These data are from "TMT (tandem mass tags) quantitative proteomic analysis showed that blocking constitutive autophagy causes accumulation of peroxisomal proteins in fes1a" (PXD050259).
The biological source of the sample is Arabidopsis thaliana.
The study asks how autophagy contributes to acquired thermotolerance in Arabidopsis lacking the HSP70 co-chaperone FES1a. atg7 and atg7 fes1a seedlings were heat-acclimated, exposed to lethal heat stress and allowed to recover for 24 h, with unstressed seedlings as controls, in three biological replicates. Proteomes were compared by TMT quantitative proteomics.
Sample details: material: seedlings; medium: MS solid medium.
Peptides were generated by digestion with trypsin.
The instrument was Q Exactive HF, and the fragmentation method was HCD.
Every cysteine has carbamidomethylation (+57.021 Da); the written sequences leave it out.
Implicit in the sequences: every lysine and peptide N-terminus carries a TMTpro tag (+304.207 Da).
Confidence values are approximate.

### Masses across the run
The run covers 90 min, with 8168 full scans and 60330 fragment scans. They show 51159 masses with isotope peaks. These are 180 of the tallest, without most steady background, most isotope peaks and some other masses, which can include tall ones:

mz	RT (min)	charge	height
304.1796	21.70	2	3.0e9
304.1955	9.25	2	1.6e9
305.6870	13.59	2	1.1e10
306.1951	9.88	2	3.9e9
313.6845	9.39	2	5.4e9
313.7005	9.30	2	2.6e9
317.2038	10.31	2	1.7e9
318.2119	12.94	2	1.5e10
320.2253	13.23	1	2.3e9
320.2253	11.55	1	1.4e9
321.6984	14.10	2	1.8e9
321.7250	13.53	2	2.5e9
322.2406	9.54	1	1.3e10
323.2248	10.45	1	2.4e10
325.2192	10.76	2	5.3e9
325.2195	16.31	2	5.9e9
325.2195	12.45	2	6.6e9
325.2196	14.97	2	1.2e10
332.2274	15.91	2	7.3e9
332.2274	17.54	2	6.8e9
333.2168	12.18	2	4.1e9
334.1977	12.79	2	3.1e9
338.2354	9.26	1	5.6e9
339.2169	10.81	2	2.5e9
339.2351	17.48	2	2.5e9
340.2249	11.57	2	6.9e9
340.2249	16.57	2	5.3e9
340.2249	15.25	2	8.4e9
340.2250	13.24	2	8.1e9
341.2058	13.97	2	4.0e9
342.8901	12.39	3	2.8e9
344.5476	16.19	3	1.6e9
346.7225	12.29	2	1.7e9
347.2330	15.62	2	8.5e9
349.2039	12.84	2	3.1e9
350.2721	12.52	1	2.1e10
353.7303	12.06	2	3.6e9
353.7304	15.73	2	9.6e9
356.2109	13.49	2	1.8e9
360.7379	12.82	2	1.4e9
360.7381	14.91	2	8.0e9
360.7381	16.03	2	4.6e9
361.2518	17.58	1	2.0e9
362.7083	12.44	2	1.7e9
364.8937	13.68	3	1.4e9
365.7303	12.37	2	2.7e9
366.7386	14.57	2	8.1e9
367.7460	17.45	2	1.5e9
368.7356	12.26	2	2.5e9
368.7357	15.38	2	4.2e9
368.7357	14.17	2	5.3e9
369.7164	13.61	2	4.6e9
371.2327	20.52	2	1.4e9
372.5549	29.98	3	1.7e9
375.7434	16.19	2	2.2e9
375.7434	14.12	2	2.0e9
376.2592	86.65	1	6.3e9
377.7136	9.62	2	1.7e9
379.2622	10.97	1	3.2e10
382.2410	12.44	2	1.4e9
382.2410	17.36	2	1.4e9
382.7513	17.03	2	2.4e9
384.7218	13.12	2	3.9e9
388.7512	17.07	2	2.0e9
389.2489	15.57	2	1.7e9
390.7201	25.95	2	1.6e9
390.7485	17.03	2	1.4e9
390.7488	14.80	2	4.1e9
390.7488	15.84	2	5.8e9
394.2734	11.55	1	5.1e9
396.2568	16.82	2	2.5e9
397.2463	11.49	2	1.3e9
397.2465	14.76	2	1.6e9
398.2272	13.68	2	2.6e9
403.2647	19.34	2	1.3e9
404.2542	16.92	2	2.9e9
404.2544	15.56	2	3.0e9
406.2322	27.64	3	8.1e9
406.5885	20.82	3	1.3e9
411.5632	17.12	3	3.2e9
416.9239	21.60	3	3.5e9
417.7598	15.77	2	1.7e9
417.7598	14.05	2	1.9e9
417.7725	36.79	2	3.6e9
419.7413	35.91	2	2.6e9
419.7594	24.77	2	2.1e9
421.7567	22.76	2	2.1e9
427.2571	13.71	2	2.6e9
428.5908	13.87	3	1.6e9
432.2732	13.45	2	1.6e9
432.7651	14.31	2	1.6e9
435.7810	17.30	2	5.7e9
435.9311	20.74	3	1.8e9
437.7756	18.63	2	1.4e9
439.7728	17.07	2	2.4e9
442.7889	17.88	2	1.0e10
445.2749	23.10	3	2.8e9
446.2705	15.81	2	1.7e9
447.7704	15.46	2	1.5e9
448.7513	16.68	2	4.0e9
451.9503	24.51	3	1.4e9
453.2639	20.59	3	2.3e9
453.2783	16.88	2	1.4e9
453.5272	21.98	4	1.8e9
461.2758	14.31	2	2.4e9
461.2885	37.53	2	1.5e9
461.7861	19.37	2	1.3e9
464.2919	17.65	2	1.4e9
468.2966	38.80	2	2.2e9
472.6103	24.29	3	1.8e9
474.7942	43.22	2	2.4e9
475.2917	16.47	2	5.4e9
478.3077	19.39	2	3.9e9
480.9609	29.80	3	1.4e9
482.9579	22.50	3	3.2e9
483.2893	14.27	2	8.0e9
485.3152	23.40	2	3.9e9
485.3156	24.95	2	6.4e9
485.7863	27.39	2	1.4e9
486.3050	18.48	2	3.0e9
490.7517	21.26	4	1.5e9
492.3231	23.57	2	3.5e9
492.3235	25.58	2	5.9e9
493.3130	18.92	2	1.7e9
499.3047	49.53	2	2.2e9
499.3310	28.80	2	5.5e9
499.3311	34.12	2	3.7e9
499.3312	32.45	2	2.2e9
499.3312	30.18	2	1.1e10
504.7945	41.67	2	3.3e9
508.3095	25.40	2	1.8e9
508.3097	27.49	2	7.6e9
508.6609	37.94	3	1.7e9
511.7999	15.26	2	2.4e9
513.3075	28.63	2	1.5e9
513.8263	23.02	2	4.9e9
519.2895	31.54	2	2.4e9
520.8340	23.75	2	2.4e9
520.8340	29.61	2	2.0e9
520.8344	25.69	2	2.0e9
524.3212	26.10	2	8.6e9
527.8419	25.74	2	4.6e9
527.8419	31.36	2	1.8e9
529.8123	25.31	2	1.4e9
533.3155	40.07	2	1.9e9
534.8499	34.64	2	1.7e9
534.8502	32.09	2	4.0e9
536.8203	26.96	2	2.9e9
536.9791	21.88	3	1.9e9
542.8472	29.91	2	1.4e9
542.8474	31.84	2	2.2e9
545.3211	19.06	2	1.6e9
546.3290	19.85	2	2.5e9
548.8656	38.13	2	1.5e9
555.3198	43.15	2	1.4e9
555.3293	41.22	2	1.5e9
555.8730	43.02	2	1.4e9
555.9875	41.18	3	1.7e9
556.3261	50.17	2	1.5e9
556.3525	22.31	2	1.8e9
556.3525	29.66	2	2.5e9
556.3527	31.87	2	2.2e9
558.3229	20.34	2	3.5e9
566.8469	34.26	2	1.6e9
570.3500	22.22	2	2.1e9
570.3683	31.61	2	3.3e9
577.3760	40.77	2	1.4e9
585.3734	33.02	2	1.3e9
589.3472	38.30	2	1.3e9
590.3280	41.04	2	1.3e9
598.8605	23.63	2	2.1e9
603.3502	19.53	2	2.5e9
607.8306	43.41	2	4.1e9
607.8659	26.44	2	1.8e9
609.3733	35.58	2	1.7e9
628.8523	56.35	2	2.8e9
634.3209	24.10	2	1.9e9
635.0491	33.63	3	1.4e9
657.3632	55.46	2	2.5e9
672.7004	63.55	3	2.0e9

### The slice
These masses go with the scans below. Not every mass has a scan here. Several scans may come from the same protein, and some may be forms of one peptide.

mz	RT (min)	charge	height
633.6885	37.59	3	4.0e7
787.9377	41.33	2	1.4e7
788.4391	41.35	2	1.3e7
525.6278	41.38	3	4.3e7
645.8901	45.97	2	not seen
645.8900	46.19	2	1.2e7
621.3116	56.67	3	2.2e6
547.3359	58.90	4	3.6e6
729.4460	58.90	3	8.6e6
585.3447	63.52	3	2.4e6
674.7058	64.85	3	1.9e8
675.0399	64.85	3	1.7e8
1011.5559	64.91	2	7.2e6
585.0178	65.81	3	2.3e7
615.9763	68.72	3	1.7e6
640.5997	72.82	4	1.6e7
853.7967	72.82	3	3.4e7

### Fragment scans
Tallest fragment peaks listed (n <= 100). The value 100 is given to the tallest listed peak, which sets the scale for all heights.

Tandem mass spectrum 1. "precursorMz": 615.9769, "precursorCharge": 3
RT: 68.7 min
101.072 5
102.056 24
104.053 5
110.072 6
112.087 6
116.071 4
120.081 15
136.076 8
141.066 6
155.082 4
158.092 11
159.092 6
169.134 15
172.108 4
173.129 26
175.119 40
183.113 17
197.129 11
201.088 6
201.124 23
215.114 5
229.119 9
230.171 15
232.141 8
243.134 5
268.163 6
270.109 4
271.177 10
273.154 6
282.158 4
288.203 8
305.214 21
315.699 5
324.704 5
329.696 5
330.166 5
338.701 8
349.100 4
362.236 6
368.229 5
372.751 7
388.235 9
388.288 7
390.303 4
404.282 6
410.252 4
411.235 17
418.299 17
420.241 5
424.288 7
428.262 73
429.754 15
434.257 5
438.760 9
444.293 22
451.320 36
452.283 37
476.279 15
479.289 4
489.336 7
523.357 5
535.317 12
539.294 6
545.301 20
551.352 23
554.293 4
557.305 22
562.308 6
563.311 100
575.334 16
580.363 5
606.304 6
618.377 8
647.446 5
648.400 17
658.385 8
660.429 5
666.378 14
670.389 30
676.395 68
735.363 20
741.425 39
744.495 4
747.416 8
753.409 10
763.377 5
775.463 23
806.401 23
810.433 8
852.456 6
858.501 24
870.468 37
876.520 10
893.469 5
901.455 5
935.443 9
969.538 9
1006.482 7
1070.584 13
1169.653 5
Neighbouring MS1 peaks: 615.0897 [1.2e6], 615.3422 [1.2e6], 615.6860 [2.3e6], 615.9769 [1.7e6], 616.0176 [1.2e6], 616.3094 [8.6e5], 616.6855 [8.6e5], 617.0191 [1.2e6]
Peptide candidates: {"FVN(deam)SGTEACMGVLR": "very high, 99%"}
Peak assignments: y1 +R (175.12); y2 +L (288.20); y4 +GV (444.29); y5 +M (575.33); y6 +C (735.36); y7 +A (806.40); y8 +E (935.44); b1 +F (452.28); b2 +V (551.35); b3 +N(deam) (666.38); b4 +S (753.41); b5 +G (810.43); y1-NH3 (158.09); y2-NH3 (271.18); b6-H2O (893.47); a1 (424.29); a2 (523.36); int. CMG (349.10); imm. E (102.06); imm. M (104.05); imm. R-NH3 (112.09); imm. F (120.08); intact tag (305.21)

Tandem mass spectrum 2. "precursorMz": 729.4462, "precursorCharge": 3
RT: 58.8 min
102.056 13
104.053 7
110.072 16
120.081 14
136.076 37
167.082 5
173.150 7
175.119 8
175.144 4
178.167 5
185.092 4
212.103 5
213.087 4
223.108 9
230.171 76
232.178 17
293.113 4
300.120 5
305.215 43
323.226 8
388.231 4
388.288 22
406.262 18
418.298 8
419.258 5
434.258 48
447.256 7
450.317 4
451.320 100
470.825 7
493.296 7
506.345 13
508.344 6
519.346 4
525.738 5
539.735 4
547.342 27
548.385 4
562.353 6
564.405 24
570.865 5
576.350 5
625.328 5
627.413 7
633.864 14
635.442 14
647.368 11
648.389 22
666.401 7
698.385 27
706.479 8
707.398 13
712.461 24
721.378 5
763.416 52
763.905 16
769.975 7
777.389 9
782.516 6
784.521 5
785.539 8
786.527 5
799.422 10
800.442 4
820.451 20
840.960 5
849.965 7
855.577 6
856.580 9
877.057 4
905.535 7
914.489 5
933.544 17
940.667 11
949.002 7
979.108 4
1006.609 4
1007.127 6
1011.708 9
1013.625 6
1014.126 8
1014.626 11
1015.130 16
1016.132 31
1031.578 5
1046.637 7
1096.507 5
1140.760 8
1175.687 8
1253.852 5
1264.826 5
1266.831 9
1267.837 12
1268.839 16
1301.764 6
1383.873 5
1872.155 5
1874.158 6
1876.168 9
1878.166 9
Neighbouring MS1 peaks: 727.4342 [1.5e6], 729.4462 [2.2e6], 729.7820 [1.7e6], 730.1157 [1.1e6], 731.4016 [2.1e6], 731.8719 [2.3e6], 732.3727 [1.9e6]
Peptide candidates: {"ELTN(deam)GILEAGKK": "very high, 99%"}
Peak assignments: y1 +K (451.32); y3++ +GK (470.83); y4++ +A (506.35); y5++ +E (570.87); y6++ +L (627.41); y8++ +GI (712.46); y9++ +N(deam) (769.98); b1 +E (434.26); b2 +L (547.34); b3 +T (648.39); b4 +N(deam) (763.42); y5-NH3++ (562.35); a1 (406.26); a2 (519.35); imm. E (102.06); intact tag (305.22)

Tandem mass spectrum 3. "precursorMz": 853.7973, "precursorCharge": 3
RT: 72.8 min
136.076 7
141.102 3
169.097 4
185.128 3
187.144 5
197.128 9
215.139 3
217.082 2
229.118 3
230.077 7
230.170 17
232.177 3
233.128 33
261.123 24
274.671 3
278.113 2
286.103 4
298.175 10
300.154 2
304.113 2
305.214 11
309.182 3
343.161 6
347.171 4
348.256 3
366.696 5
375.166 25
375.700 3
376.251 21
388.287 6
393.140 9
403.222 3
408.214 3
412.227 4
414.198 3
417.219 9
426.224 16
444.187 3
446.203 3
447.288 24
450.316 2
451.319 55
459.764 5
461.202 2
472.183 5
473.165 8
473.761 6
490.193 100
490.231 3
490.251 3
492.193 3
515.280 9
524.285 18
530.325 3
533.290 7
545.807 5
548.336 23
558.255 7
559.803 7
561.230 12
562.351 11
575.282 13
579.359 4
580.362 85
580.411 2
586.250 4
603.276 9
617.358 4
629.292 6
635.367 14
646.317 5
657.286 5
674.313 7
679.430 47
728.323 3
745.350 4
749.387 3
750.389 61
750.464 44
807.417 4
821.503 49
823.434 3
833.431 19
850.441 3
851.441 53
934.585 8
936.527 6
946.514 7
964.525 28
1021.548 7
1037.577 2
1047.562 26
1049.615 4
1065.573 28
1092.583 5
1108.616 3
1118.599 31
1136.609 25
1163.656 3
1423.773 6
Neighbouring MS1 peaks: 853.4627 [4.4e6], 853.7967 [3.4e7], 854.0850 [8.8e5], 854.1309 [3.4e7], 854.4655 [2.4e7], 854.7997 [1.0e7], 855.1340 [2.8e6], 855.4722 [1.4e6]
Peptide candidates: {"AATSDTLTAPYNDIAAVEK": "very high, 99%"}
Peak assignments: y1 +K (451.32); y2 +E (580.36); y3 +V (679.43); y4 +A (750.46); y5 +A (821.50); y6 +I (934.59); y7 +D (1049.62); y8 +N (1163.66); y10 +PY (1423.77); b1 +A (376.25); b2 +A (447.29); b3 +T (548.34); b4 +S (635.37); b5 +D (750.39); b6 +T (851.44); b7 +L (964.53); b8 +T (1065.57); b9 +A (1136.61); y2-H2O (562.35); b3-H2O (530.33); b4-H2O (617.36); b6-H2O (833.43); b7-H2O (946.51); b8-H2O (1047.56); b9-H2O (1118.60); a1 (348.26); a7 (936.53); a8 (1037.58); a9 (1108.62); int. AP-CO (141.10); int. AP (169.10); int. IA (185.13); int. TL-CO (187.14); int. TL-H2O (197.13); int. TL (215.14); int. DT (217.08); int. DI (229.12); int. ND (230.08); int. PY-CO (233.13); int. PY (261.12); int. YN (278.11); int. TSD-H2O (286.10); int. DIA (300.15); int. TSD (304.11); int. NDI (343.16); int. PYN (375.17); int. YND (393.14); int. NDIA (414.20); int. APYN (446.20); int. PYND (490.19); int. PYNDI (603.28); int. PYNDIA (674.31); imm. Y (136.08); intact tag (305.21)

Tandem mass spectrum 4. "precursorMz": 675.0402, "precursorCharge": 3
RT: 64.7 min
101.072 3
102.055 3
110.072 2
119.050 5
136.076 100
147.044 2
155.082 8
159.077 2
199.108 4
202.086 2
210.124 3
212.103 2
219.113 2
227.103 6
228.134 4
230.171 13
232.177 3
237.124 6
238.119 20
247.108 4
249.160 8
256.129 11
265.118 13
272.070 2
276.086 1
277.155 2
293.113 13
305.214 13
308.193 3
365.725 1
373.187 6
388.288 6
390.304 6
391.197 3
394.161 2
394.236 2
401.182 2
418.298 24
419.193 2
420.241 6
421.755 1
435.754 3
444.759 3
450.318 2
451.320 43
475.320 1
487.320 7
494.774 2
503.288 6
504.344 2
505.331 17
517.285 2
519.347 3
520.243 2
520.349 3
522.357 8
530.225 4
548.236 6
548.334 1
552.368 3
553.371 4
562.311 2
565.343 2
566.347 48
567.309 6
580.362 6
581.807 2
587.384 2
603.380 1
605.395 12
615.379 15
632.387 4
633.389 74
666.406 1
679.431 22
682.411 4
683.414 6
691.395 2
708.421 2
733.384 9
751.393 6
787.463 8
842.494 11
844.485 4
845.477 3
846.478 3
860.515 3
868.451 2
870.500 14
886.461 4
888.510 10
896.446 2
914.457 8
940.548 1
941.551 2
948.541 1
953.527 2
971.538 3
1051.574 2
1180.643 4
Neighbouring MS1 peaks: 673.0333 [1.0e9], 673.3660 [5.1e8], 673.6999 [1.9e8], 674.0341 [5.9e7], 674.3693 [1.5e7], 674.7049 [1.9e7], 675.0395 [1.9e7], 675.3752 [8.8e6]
Peptide candidates: {"LSQPGTYEYLDK via the M+1 peak": "very high, 99%"}
Peak assignments: y1 +K (451.32); y2 +D (566.35); y3 +L (679.43); y4 +Y (842.49); y4++ (421.76); y5 +E (971.54); b1 +L (418.30); b2 +S (505.33); b3 +Q (633.39); b5 +PG (787.46); b6 +T (888.51); b7 +Y (1051.57); y2-H2O (548.33); y5-H2O (953.53); b2-H2O (487.32); b3-H2O (615.38); b6-H2O (870.50); a1 (390.30); a3 (605.40); a6 (860.52); int. PG (155.08); int. GT (159.08); int. TY-CO (237.12); int. PGT-H2O (238.12); int. TY-H2O (247.11); int. YL-CO (249.16); int. PGT (256.13); int. TY (265.12); int. YL (277.16); int. YE (293.11); int. TYE (394.16); int. PGTY (419.19); int. PGTYE (548.24); imm. Q (101.07); imm. E (102.06); imm. Y (136.08); intact tag (305.21)

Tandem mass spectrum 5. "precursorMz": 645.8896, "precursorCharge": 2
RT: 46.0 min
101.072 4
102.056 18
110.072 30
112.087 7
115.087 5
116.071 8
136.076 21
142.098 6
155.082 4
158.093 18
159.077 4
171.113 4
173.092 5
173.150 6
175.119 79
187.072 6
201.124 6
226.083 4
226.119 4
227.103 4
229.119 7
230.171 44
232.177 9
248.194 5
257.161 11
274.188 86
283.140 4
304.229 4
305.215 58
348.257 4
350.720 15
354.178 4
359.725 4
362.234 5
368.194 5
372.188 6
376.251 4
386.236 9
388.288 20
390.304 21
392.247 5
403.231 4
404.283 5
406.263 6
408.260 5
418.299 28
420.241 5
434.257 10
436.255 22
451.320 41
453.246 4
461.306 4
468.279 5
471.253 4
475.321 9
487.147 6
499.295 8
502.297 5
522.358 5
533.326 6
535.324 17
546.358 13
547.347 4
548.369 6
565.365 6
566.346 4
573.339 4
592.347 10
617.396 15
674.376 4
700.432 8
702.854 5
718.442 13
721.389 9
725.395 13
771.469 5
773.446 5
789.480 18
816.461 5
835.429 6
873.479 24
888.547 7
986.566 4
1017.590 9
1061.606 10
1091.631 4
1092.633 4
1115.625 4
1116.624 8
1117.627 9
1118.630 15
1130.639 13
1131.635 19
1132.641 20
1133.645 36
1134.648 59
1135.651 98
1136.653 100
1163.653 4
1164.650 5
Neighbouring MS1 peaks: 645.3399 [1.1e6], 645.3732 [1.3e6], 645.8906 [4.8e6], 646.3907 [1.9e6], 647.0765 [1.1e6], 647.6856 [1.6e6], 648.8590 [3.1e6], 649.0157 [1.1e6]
Peptide candidates: {"IGAATAVEVR": "very high, 99%"}
Peak assignments: y1 +R (175.12); y2 +V (274.19); y3 +E (403.23); y4 +V (502.30); y5 +A (573.34); y8 +AAT (816.46); y9 +G (873.48); b1 +I (418.30); b2 +G (475.32); b3 +A (546.36); b4 +A (617.40); b5 +T (718.44); b6 +A (789.48); b7 +V (888.55); b8 +E (1017.59); y1-NH3 (158.09); y2-NH3 (257.16); b5-H2O (700.43); b6-H2O (771.47); a1 (390.30); imm. E (102.06); imm. R-NH3 (112.09); intact tag (305.22)

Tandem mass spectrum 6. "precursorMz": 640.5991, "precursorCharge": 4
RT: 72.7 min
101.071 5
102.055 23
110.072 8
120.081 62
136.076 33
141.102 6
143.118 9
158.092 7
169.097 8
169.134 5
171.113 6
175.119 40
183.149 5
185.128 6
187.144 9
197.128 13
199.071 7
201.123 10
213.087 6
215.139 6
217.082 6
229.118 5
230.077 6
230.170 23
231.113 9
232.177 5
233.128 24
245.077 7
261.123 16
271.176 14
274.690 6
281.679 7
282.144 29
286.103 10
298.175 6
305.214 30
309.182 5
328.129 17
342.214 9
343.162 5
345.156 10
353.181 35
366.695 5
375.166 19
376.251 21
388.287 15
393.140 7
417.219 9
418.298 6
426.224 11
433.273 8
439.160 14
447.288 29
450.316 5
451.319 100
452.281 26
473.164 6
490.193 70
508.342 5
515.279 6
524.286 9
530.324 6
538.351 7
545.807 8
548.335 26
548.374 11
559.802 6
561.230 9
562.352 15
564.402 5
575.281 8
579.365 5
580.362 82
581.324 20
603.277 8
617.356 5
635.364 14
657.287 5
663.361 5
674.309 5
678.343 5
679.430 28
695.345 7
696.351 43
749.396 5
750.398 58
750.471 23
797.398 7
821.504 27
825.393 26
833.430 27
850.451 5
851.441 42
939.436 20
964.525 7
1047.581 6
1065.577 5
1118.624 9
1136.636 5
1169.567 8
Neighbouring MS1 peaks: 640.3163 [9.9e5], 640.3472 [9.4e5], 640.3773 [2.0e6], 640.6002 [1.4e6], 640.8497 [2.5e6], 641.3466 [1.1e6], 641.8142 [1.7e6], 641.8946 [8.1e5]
The same neutral mass as scan 3, at another charge and at about the same time. The peaks in common include that scan's b6, b7, b8, y1, y2, y3, y4 and y5.
Peptide candidates: {"AATSDTLTAPYNDIAAVEK": "very high, 99%"}
Peak assignments: y1 +K (451.32); y2 +E (580.36); y3 +V (679.43); y4 +A (750.47); y5 +A (821.50); b1 +A (376.25); b2 +A (447.29); b3 +T (548.34); b4 +S (635.36); b5 +D (750.40); b6 +T (851.44); b7 +L (964.53); b8 +T (1065.58); y2-H2O (562.35); y2-H2O++ (281.68); b3-H2O (530.32); b4-H2O (617.36); b6-H2O (833.43); int. NDI (343.16); int. PYN (375.17); int. YND (393.14); int. PYND (490.19); int. PYNDI (603.28); int. PYNDIA (674.31); imm. E (102.06); imm. Y (136.08); intact tag (305.21)

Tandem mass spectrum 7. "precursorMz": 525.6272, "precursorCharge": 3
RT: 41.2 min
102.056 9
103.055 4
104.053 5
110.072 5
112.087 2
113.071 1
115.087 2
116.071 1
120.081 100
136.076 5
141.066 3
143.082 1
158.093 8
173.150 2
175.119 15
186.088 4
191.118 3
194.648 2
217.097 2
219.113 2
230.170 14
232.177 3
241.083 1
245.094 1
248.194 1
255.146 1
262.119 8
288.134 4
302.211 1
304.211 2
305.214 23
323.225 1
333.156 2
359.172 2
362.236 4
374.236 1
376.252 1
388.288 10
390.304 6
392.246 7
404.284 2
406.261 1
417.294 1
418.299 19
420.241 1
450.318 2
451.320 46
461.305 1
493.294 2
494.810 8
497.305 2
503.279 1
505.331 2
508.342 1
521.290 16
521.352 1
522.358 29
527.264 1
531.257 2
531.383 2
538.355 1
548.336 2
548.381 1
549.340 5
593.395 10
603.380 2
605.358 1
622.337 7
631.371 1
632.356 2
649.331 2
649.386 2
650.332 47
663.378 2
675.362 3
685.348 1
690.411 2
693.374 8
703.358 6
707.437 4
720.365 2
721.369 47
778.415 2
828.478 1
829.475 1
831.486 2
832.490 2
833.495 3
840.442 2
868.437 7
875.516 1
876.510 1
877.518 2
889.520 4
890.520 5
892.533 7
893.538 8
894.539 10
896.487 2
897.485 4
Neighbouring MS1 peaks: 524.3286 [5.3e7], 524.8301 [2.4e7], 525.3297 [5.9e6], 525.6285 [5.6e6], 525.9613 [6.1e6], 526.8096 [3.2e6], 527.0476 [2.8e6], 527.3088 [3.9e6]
Peptide candidates: {"SEEAFNAAK": "very high, 99%"}
Peak assignments: y1 +K (451.32); y2 +A (522.36); y3 +A (593.40); y4 +N (707.44); b1 +S (392.25); b2 +E (521.29); b3 +E (650.33); b4 +A (721.37); b5 +F (868.44); y2-NH3 (505.33); y4-NH3 (690.41); b2-H2O (503.28); b4-H2O (703.36); a2 (493.29); a3 (622.34); a4 (693.37); a5 (840.44); int. AA-CO (115.09); int. AA (143.08); int. NA-CO (158.09); int. NA (186.09); int. AF-CO (191.12); int. AF (219.11); int. FN (262.12); int. AFN (333.16); imm. E (102.06); imm. F (120.08); intact tag (305.21)

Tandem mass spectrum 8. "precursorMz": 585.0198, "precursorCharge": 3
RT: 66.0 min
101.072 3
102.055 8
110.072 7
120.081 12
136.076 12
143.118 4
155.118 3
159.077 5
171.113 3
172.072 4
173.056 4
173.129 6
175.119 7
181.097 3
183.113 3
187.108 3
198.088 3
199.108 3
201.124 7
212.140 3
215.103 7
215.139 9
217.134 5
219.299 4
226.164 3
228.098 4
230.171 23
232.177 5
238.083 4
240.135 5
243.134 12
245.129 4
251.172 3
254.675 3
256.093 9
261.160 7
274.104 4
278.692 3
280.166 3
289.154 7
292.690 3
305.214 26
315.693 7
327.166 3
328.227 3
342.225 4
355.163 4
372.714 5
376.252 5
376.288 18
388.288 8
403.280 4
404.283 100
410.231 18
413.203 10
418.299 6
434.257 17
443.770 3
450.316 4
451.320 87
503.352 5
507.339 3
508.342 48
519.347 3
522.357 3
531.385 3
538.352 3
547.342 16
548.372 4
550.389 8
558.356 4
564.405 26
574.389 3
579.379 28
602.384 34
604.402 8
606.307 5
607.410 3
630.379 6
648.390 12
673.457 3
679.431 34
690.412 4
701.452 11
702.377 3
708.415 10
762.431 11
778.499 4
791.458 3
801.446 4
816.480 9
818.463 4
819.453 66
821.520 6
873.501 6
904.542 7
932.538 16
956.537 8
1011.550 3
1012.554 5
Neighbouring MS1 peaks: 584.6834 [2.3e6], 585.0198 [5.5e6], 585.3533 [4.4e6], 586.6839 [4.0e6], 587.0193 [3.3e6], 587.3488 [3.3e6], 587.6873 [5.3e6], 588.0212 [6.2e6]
Against scan 2, this peptide measures about 433.28 Da lighter. The peaks in common include scan 2's b1, b2, b3 and y1.
Peptide candidates: {"ELTNGILEAGK": "very high, 99%"}
Peak assignments: y1 +K (451.32); y1++ (226.16); y2 +G (508.34); y2++ (254.68); y3 +A (579.38); y4 +E (708.42); b1 +E (434.26); b2 +L (547.34); b3 +T (648.39); b4 +N (762.43); b5 +G (819.45); b6 +I (932.54); y4-H2O (690.41); b3-H2O (630.38); b5-H2O (801.45); a2 (519.35); a5 (791.46); a6 (904.54); imm. E (102.06); intact tag (305.21)

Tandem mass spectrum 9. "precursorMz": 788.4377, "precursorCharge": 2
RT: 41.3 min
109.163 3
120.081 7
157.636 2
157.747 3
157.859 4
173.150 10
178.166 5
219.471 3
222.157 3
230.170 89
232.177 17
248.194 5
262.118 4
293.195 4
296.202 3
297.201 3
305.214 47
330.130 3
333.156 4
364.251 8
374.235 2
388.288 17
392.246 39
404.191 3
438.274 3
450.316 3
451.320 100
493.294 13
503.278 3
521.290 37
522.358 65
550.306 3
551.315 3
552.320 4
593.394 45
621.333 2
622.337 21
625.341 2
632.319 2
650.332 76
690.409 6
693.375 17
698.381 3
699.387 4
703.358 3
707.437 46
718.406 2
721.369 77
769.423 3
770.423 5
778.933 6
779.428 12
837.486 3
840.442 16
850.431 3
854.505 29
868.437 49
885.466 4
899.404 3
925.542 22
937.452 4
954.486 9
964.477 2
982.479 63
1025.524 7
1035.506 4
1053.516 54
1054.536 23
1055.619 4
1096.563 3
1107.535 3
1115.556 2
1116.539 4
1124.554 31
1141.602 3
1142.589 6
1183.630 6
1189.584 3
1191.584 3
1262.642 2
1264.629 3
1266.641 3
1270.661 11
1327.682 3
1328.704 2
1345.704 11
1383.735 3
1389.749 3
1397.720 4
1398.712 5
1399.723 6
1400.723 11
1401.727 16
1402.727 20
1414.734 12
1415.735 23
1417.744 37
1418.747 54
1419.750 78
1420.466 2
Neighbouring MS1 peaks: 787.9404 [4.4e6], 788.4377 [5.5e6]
Peptide candidates: {"SEEAFNAAK via the M+1 peak": "very high, 99%"}
Peak assignments: y1 +K (451.32); y2 +A (522.36); y3 +A (593.39); y4 +N (707.44); y5 +F (854.51); y6 +A (925.54); y8 +EE (1183.63); b1 +S (392.25); b2 +E (521.29); b3 +E (650.33); b4 +A (721.37); b5 +F (868.44); b6 +N (982.48); b7 +A (1053.52); b8 +A (1124.55); y4-NH3 (690.41); y5-NH3 (837.49); b2-H2O (503.28); b3-H2O (632.32); b4-H2O (703.36); b5-H2O (850.43); b6-H2O (964.48); b7-H2O (1035.51); b8-NH3 (1107.54); a1 (364.25); a2 (493.29); a3 (622.34); a4 (693.38); a5 (840.44); a6 (954.49); a7 (1025.52); a8 (1096.56); precursor-H2O++ (778.93); precursor-NH3++ (779.43); int. FN (262.12); int. EEA (330.13); int. AFN (333.16); int. AFNA (404.19); imm. F (120.08); intact tag (305.21)

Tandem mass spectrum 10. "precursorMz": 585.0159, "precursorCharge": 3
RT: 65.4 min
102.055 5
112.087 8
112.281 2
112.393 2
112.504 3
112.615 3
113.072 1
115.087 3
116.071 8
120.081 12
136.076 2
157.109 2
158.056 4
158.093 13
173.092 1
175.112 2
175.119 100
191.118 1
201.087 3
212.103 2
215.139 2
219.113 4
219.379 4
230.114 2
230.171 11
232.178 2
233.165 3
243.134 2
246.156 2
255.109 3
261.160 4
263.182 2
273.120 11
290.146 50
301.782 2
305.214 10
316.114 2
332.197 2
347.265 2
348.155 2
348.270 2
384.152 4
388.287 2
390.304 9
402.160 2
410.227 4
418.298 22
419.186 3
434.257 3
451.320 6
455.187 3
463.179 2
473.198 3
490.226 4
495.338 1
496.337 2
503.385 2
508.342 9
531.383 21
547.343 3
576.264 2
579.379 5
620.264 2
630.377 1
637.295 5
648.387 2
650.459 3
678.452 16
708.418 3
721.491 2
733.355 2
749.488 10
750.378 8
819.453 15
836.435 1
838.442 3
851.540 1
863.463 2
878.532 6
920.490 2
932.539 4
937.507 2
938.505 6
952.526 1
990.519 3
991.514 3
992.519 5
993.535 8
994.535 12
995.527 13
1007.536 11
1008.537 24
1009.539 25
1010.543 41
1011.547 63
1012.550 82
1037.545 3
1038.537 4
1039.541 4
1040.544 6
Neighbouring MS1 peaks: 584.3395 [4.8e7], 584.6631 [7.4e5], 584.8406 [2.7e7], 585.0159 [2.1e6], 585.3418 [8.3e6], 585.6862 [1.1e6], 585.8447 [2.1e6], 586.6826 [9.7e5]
Same precursor as scan 8. The peaks in common include scan 8's b2, b3, b5, b6, y1, y2, y3 and y4.
Peptide candidates: {"ELTNGILEAGK": "high, 90%"}
Peak assignments: y1 +K (451.32); y2 +G (508.34); y3 +A (579.38); y4 +E (708.42); b1 +E (434.26); b2 +L (547.34); b3 +T (648.39); b5 +NG (819.45); b6 +I (932.54); b3-H2O (630.38); imm. E (102.06); intact tag (305.21)
Likely also present: LLFAEDR (2+, m/z 584.34): y1 (175.12); y2 (290.15); y3 (419.19); y4 (490.23); b2 (531.38); y5 (637.30); b3 (678.45); b4 (749.49); y6 (750.38); b5 (878.53)

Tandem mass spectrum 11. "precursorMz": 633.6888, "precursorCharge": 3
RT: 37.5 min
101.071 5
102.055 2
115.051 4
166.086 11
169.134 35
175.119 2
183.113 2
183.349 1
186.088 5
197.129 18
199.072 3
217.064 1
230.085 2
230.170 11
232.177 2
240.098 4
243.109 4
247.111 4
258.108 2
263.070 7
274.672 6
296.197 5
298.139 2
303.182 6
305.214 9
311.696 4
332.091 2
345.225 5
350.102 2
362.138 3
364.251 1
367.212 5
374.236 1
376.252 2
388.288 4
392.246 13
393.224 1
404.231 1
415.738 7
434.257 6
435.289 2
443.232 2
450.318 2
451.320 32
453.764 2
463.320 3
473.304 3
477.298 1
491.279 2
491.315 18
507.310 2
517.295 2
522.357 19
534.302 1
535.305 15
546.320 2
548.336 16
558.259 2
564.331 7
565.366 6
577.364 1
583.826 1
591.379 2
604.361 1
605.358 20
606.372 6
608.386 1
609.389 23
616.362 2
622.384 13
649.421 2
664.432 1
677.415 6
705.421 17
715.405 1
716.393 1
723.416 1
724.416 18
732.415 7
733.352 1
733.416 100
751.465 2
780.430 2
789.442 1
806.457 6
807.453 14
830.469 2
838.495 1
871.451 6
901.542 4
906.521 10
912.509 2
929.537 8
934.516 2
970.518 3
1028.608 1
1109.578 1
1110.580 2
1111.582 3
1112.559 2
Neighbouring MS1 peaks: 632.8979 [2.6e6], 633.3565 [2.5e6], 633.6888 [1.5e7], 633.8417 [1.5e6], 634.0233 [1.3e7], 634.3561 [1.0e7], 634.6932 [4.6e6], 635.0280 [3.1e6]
Peptide candidates: {"SVGGQPVVM(ox)DSAK": "very high, 99%"}
Peak assignments: y1 +K (451.32); y2 +A (522.36); y3 +S (609.39); y4 +D (724.42); y5 +M(ox) (871.45); y6 +V (970.52); y8++ +PV (583.83); b1 +S (392.25); b2 +V (491.32); b3 +G (548.34); b4 +G (605.36); b5 +Q (733.42); b6 +P (830.47); b7 +V (929.54); b8 +V (1028.61); y3-H2O (591.38); y3-H2O++ (296.20); y5-CH4SO (807.45); y6-CH4SO (906.52); b2-H2O (473.30); b5-H2O (715.41); b5-NH3 (716.39); b7-NH3 (912.51); a1 (364.25); a2 (463.32); a4 (577.36); a5 (705.42); a7 (901.54); int. GG (115.05); int. PV-CO (169.13); int. GQ (186.09); int. PV (197.13); int. GGQ (243.11); int. VM(ox) (247.11); int. M(ox)D (263.07); int. M(ox)DS-H2O (332.09); int. M(ox)DS (350.10); int. VM(ox)D (362.14); int. PVVM(ox) (443.23); int. PVVM(ox)D (558.26); imm. Q (101.07); intact tag (305.21)

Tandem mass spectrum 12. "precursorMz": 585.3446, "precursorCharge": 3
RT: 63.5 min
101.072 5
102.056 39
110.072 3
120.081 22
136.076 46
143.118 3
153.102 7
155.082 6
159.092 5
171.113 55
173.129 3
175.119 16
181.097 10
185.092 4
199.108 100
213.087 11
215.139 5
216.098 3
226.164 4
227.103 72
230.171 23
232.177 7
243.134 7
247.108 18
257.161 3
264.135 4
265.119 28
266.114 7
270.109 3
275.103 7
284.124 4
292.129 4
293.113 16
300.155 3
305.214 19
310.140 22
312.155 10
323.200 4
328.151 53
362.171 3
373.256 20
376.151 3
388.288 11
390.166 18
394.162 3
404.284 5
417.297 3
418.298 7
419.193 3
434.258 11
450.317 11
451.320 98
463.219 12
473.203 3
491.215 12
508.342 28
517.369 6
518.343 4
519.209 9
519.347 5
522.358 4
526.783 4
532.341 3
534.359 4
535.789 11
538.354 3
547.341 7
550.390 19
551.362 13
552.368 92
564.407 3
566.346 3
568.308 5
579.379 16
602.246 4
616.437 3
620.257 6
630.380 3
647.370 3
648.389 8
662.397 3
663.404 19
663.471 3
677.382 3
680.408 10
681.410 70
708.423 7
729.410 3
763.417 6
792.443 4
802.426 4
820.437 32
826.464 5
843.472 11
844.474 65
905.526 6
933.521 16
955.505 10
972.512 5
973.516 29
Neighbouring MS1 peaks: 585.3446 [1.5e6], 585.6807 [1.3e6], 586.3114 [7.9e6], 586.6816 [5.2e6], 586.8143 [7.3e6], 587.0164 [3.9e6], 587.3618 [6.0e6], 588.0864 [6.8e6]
Relative to scan 8, the neutral mass is about 0.97 Da heavier. Recurring here: scan 8's b1, b2, b3, y1, y1++, y2, y3 and y4. Shifted by that mass: scan 8's b4 to 763.42, b5 to 820.44, b6 to 933.52.
Peptide candidates: {"ELTN(deam)GILEAGK": "very high, 99%"}
Peak assignments: y1 +K (451.32); y1++ (226.16); y2 +G (508.34); y3 +A (579.38); y4 +E (708.42); b1 +E (434.26); b2 +L (547.34); b3 +T (648.39); b4 +N(deam) (763.42); b5 +G (820.44); b6 +I (933.52); b3-H2O (630.38); b5-H2O (802.43); a2 (519.35); a5 (792.44); a6 (905.53); imm. E (102.06); intact tag (305.21)

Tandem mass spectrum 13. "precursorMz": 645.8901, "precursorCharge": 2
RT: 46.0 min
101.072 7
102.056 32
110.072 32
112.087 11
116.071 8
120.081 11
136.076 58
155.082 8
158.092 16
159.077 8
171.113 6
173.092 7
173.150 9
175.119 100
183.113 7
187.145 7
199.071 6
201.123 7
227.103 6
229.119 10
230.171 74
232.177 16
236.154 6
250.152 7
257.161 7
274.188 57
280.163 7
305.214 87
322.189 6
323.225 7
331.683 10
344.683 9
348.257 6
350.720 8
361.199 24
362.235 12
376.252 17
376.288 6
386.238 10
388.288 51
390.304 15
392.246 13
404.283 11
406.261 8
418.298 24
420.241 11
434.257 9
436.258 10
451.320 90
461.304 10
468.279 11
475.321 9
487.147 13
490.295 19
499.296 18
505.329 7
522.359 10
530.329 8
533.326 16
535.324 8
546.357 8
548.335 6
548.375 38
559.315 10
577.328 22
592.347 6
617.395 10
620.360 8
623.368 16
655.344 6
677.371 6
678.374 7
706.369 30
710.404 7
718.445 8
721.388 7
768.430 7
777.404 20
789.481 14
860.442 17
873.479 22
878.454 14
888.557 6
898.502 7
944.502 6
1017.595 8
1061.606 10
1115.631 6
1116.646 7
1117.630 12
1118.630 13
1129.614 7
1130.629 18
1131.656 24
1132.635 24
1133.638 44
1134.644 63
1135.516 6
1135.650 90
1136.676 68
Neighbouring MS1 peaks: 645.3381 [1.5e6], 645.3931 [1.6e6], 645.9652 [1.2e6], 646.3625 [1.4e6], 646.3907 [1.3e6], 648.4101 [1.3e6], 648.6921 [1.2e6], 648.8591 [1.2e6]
Same precursor as scan 5 and at about the same time. Shared peaks include scan 5's b4, b5, b6, b7, b8, y1, y2 and y9.
Peptide candidates: {"IGAATAVEVR": "very high, 99%"}
Peak assignments: y1 +R (175.12); y2 +V (274.19); y9 (873.48); b1 +I (418.30); b2 +G (475.32); b3 +A (546.36); b4 +A (617.40); b5 +T (718.45); b6 +A (789.48); b7 +V (888.56); b8 +E (1017.60); y1-NH3 (158.09); y2-NH3 (257.16); a1 (390.30); imm. E (102.06); imm. R-NH3 (112.09); intact tag (305.21)

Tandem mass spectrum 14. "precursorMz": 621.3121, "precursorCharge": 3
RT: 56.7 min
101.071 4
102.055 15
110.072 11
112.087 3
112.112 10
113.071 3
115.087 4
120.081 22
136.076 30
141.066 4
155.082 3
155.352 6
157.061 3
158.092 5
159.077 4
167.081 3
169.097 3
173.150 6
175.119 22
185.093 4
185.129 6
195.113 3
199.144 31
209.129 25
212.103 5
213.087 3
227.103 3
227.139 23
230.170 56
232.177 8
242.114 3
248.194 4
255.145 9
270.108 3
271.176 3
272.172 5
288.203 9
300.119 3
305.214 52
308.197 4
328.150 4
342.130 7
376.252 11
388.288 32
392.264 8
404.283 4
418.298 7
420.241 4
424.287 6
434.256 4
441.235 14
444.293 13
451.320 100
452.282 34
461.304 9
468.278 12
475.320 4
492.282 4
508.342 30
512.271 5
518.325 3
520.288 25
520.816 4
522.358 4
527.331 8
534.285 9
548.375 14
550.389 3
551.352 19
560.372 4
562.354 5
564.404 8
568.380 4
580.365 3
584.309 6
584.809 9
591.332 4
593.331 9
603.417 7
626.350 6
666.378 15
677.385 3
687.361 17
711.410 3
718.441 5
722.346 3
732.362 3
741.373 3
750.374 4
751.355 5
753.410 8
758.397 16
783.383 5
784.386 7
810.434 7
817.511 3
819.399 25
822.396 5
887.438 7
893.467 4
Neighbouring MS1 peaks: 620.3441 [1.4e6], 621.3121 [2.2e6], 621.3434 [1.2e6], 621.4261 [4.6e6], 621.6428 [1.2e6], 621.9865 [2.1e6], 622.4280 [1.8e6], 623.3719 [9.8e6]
Compared with scan 1, the neutral mass is about 16.01 Da heavier. The peaks in common include that scan's b1, b2, b3, b4, b5, y1, y2 and y4. Shifted by that mass: scan 1's y5 to 591.33, y6 to 751.36, y7 to 822.40.
Peptide candidates: {"FVN(deam)SGTEACM(ox)GVLR": "very high, 99%"}
Peak assignments: y1 +R (175.12); y2 +L (288.20); y4 +GV (444.29); y5 +M(ox) (591.33); y6 +C (751.36); y7 +A (822.40); b1 +F (452.28); b2 +V (551.35); b3 +N(deam) (666.38); b4 +S (753.41); b5 +G (810.43); y1-NH3 (158.09); y2-NH3 (271.18); y5-CH4SO (527.33); y6-CH4SO (687.36); y7-CH4SO (758.40); y8-CH4SO (887.44); b6-H2O (893.47); a1 (424.29); imm. E (102.06); imm. R-NH3 (112.09); imm. F (120.08); intact tag (305.21)

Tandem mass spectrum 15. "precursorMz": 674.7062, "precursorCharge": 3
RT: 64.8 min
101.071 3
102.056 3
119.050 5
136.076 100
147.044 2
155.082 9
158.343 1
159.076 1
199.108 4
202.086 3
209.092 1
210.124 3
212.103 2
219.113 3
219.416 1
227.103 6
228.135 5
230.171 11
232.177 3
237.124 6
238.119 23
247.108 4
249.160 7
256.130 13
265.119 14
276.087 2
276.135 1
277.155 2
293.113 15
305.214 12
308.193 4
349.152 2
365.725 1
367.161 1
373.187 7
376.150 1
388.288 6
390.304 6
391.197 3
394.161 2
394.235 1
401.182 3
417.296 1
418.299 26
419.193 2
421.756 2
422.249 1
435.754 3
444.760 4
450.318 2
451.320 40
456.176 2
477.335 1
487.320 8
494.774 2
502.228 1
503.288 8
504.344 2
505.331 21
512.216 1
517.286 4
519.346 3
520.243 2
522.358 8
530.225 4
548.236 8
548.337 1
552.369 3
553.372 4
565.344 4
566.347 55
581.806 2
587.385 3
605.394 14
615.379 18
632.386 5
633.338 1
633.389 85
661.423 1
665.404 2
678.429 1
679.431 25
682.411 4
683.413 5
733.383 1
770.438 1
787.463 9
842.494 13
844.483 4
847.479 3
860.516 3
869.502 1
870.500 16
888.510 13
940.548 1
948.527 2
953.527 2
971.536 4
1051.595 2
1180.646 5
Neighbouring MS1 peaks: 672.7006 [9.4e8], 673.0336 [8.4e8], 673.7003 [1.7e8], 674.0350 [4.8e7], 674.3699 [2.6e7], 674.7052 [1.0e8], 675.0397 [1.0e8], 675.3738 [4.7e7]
Peptide candidates: {"LSQPGTYEYLDK": "very high, 99%"}
Peak assignments: y1 +K (451.32); y2 +D (566.35); y3 +L (679.43); y4 +Y (842.49); y5 +E (971.54); b1 +L (418.30); b2 +S (505.33); b3 +Q (633.39); b5 +PG (787.46); b6 +T (888.51); y2-H2O (548.34); y3-H2O (661.42); y5-H2O (953.53); b2-H2O (487.32); b3-H2O (615.38); b5-NH3 (770.44); b6-H2O (870.50); a1 (390.30); a2 (477.34); a3 (605.39); a6 (860.52); int. PG (155.08); int. GT (159.08); int. TY-CO (237.12); int. PGT-H2O (238.12); int. TY-H2O (247.11); int. YL-CO (249.16); int. PGT (256.13); int. TY (265.12); int. YL (277.16); int. YE (293.11); int. TYE-H2O (376.15); int. TYE (394.16); int. PGTY (419.19); int. YEY (456.18); int. PGTYE (548.24); imm. Q (101.07); imm. E (102.06); imm. Y (136.08); intact tag (305.21)

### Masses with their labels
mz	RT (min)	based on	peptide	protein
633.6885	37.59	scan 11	SVGGQPVVM(ox)DSAK	GSA2
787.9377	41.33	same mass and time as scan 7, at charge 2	SEEAFNAAK	GSA2 (or a close relative)
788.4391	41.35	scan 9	SEEAFNAAK via the M+1 peak	GSA2 (or a close relative)
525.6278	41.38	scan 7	SEEAFNAAK	GSA2 (or a close relative)
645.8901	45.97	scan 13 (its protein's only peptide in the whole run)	IGAATAVEVR	BGLC3 (rests on one peptide)
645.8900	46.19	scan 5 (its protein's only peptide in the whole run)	IGAATAVEVR	BGLC3 (rests on one peptide)
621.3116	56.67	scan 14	FVN(deam)SGTEACM(ox)GVLR	GSA2 (or a close relative)
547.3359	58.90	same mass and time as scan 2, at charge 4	ELTN(deam)GILEAGKK	GSA2 (or a close relative)
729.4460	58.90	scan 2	ELTN(deam)GILEAGKK	GSA2 (or a close relative)
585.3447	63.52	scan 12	ELTN(deam)GILEAGK	GSA2 (or a close relative)
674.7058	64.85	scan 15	LSQPGTYEYLDK	GSA2
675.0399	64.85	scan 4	LSQPGTYEYLDK via the M+1 peak	GSA2
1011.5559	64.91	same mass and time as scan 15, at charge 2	LSQPGTYEYLDK	GSA2
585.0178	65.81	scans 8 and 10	ELTNGILEAGK	GSA2 (or a close relative)
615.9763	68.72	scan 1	FVN(deam)SGTEACMGVLR	GSA2 (or a close relative)
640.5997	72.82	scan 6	AATSDTLTAPYNDIAAVEK	GSA2
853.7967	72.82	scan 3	AATSDTLTAPYNDIAAVEK	GSA2

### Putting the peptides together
- Scans 1, 2, 3, 4, 6, 7, 8, 9, 10, 11, 12, 14 and 15: 7 peptides of Glutamate-1-semialdehyde 2,1-aminomutase 2, chloroplastic (GSA2, Q42522). These scans cover residues 51-59, 75-87, 158-171, 218-236, 362-373 and 377-388 of its 472 residues. 4 of the peptides could also come from a close relative.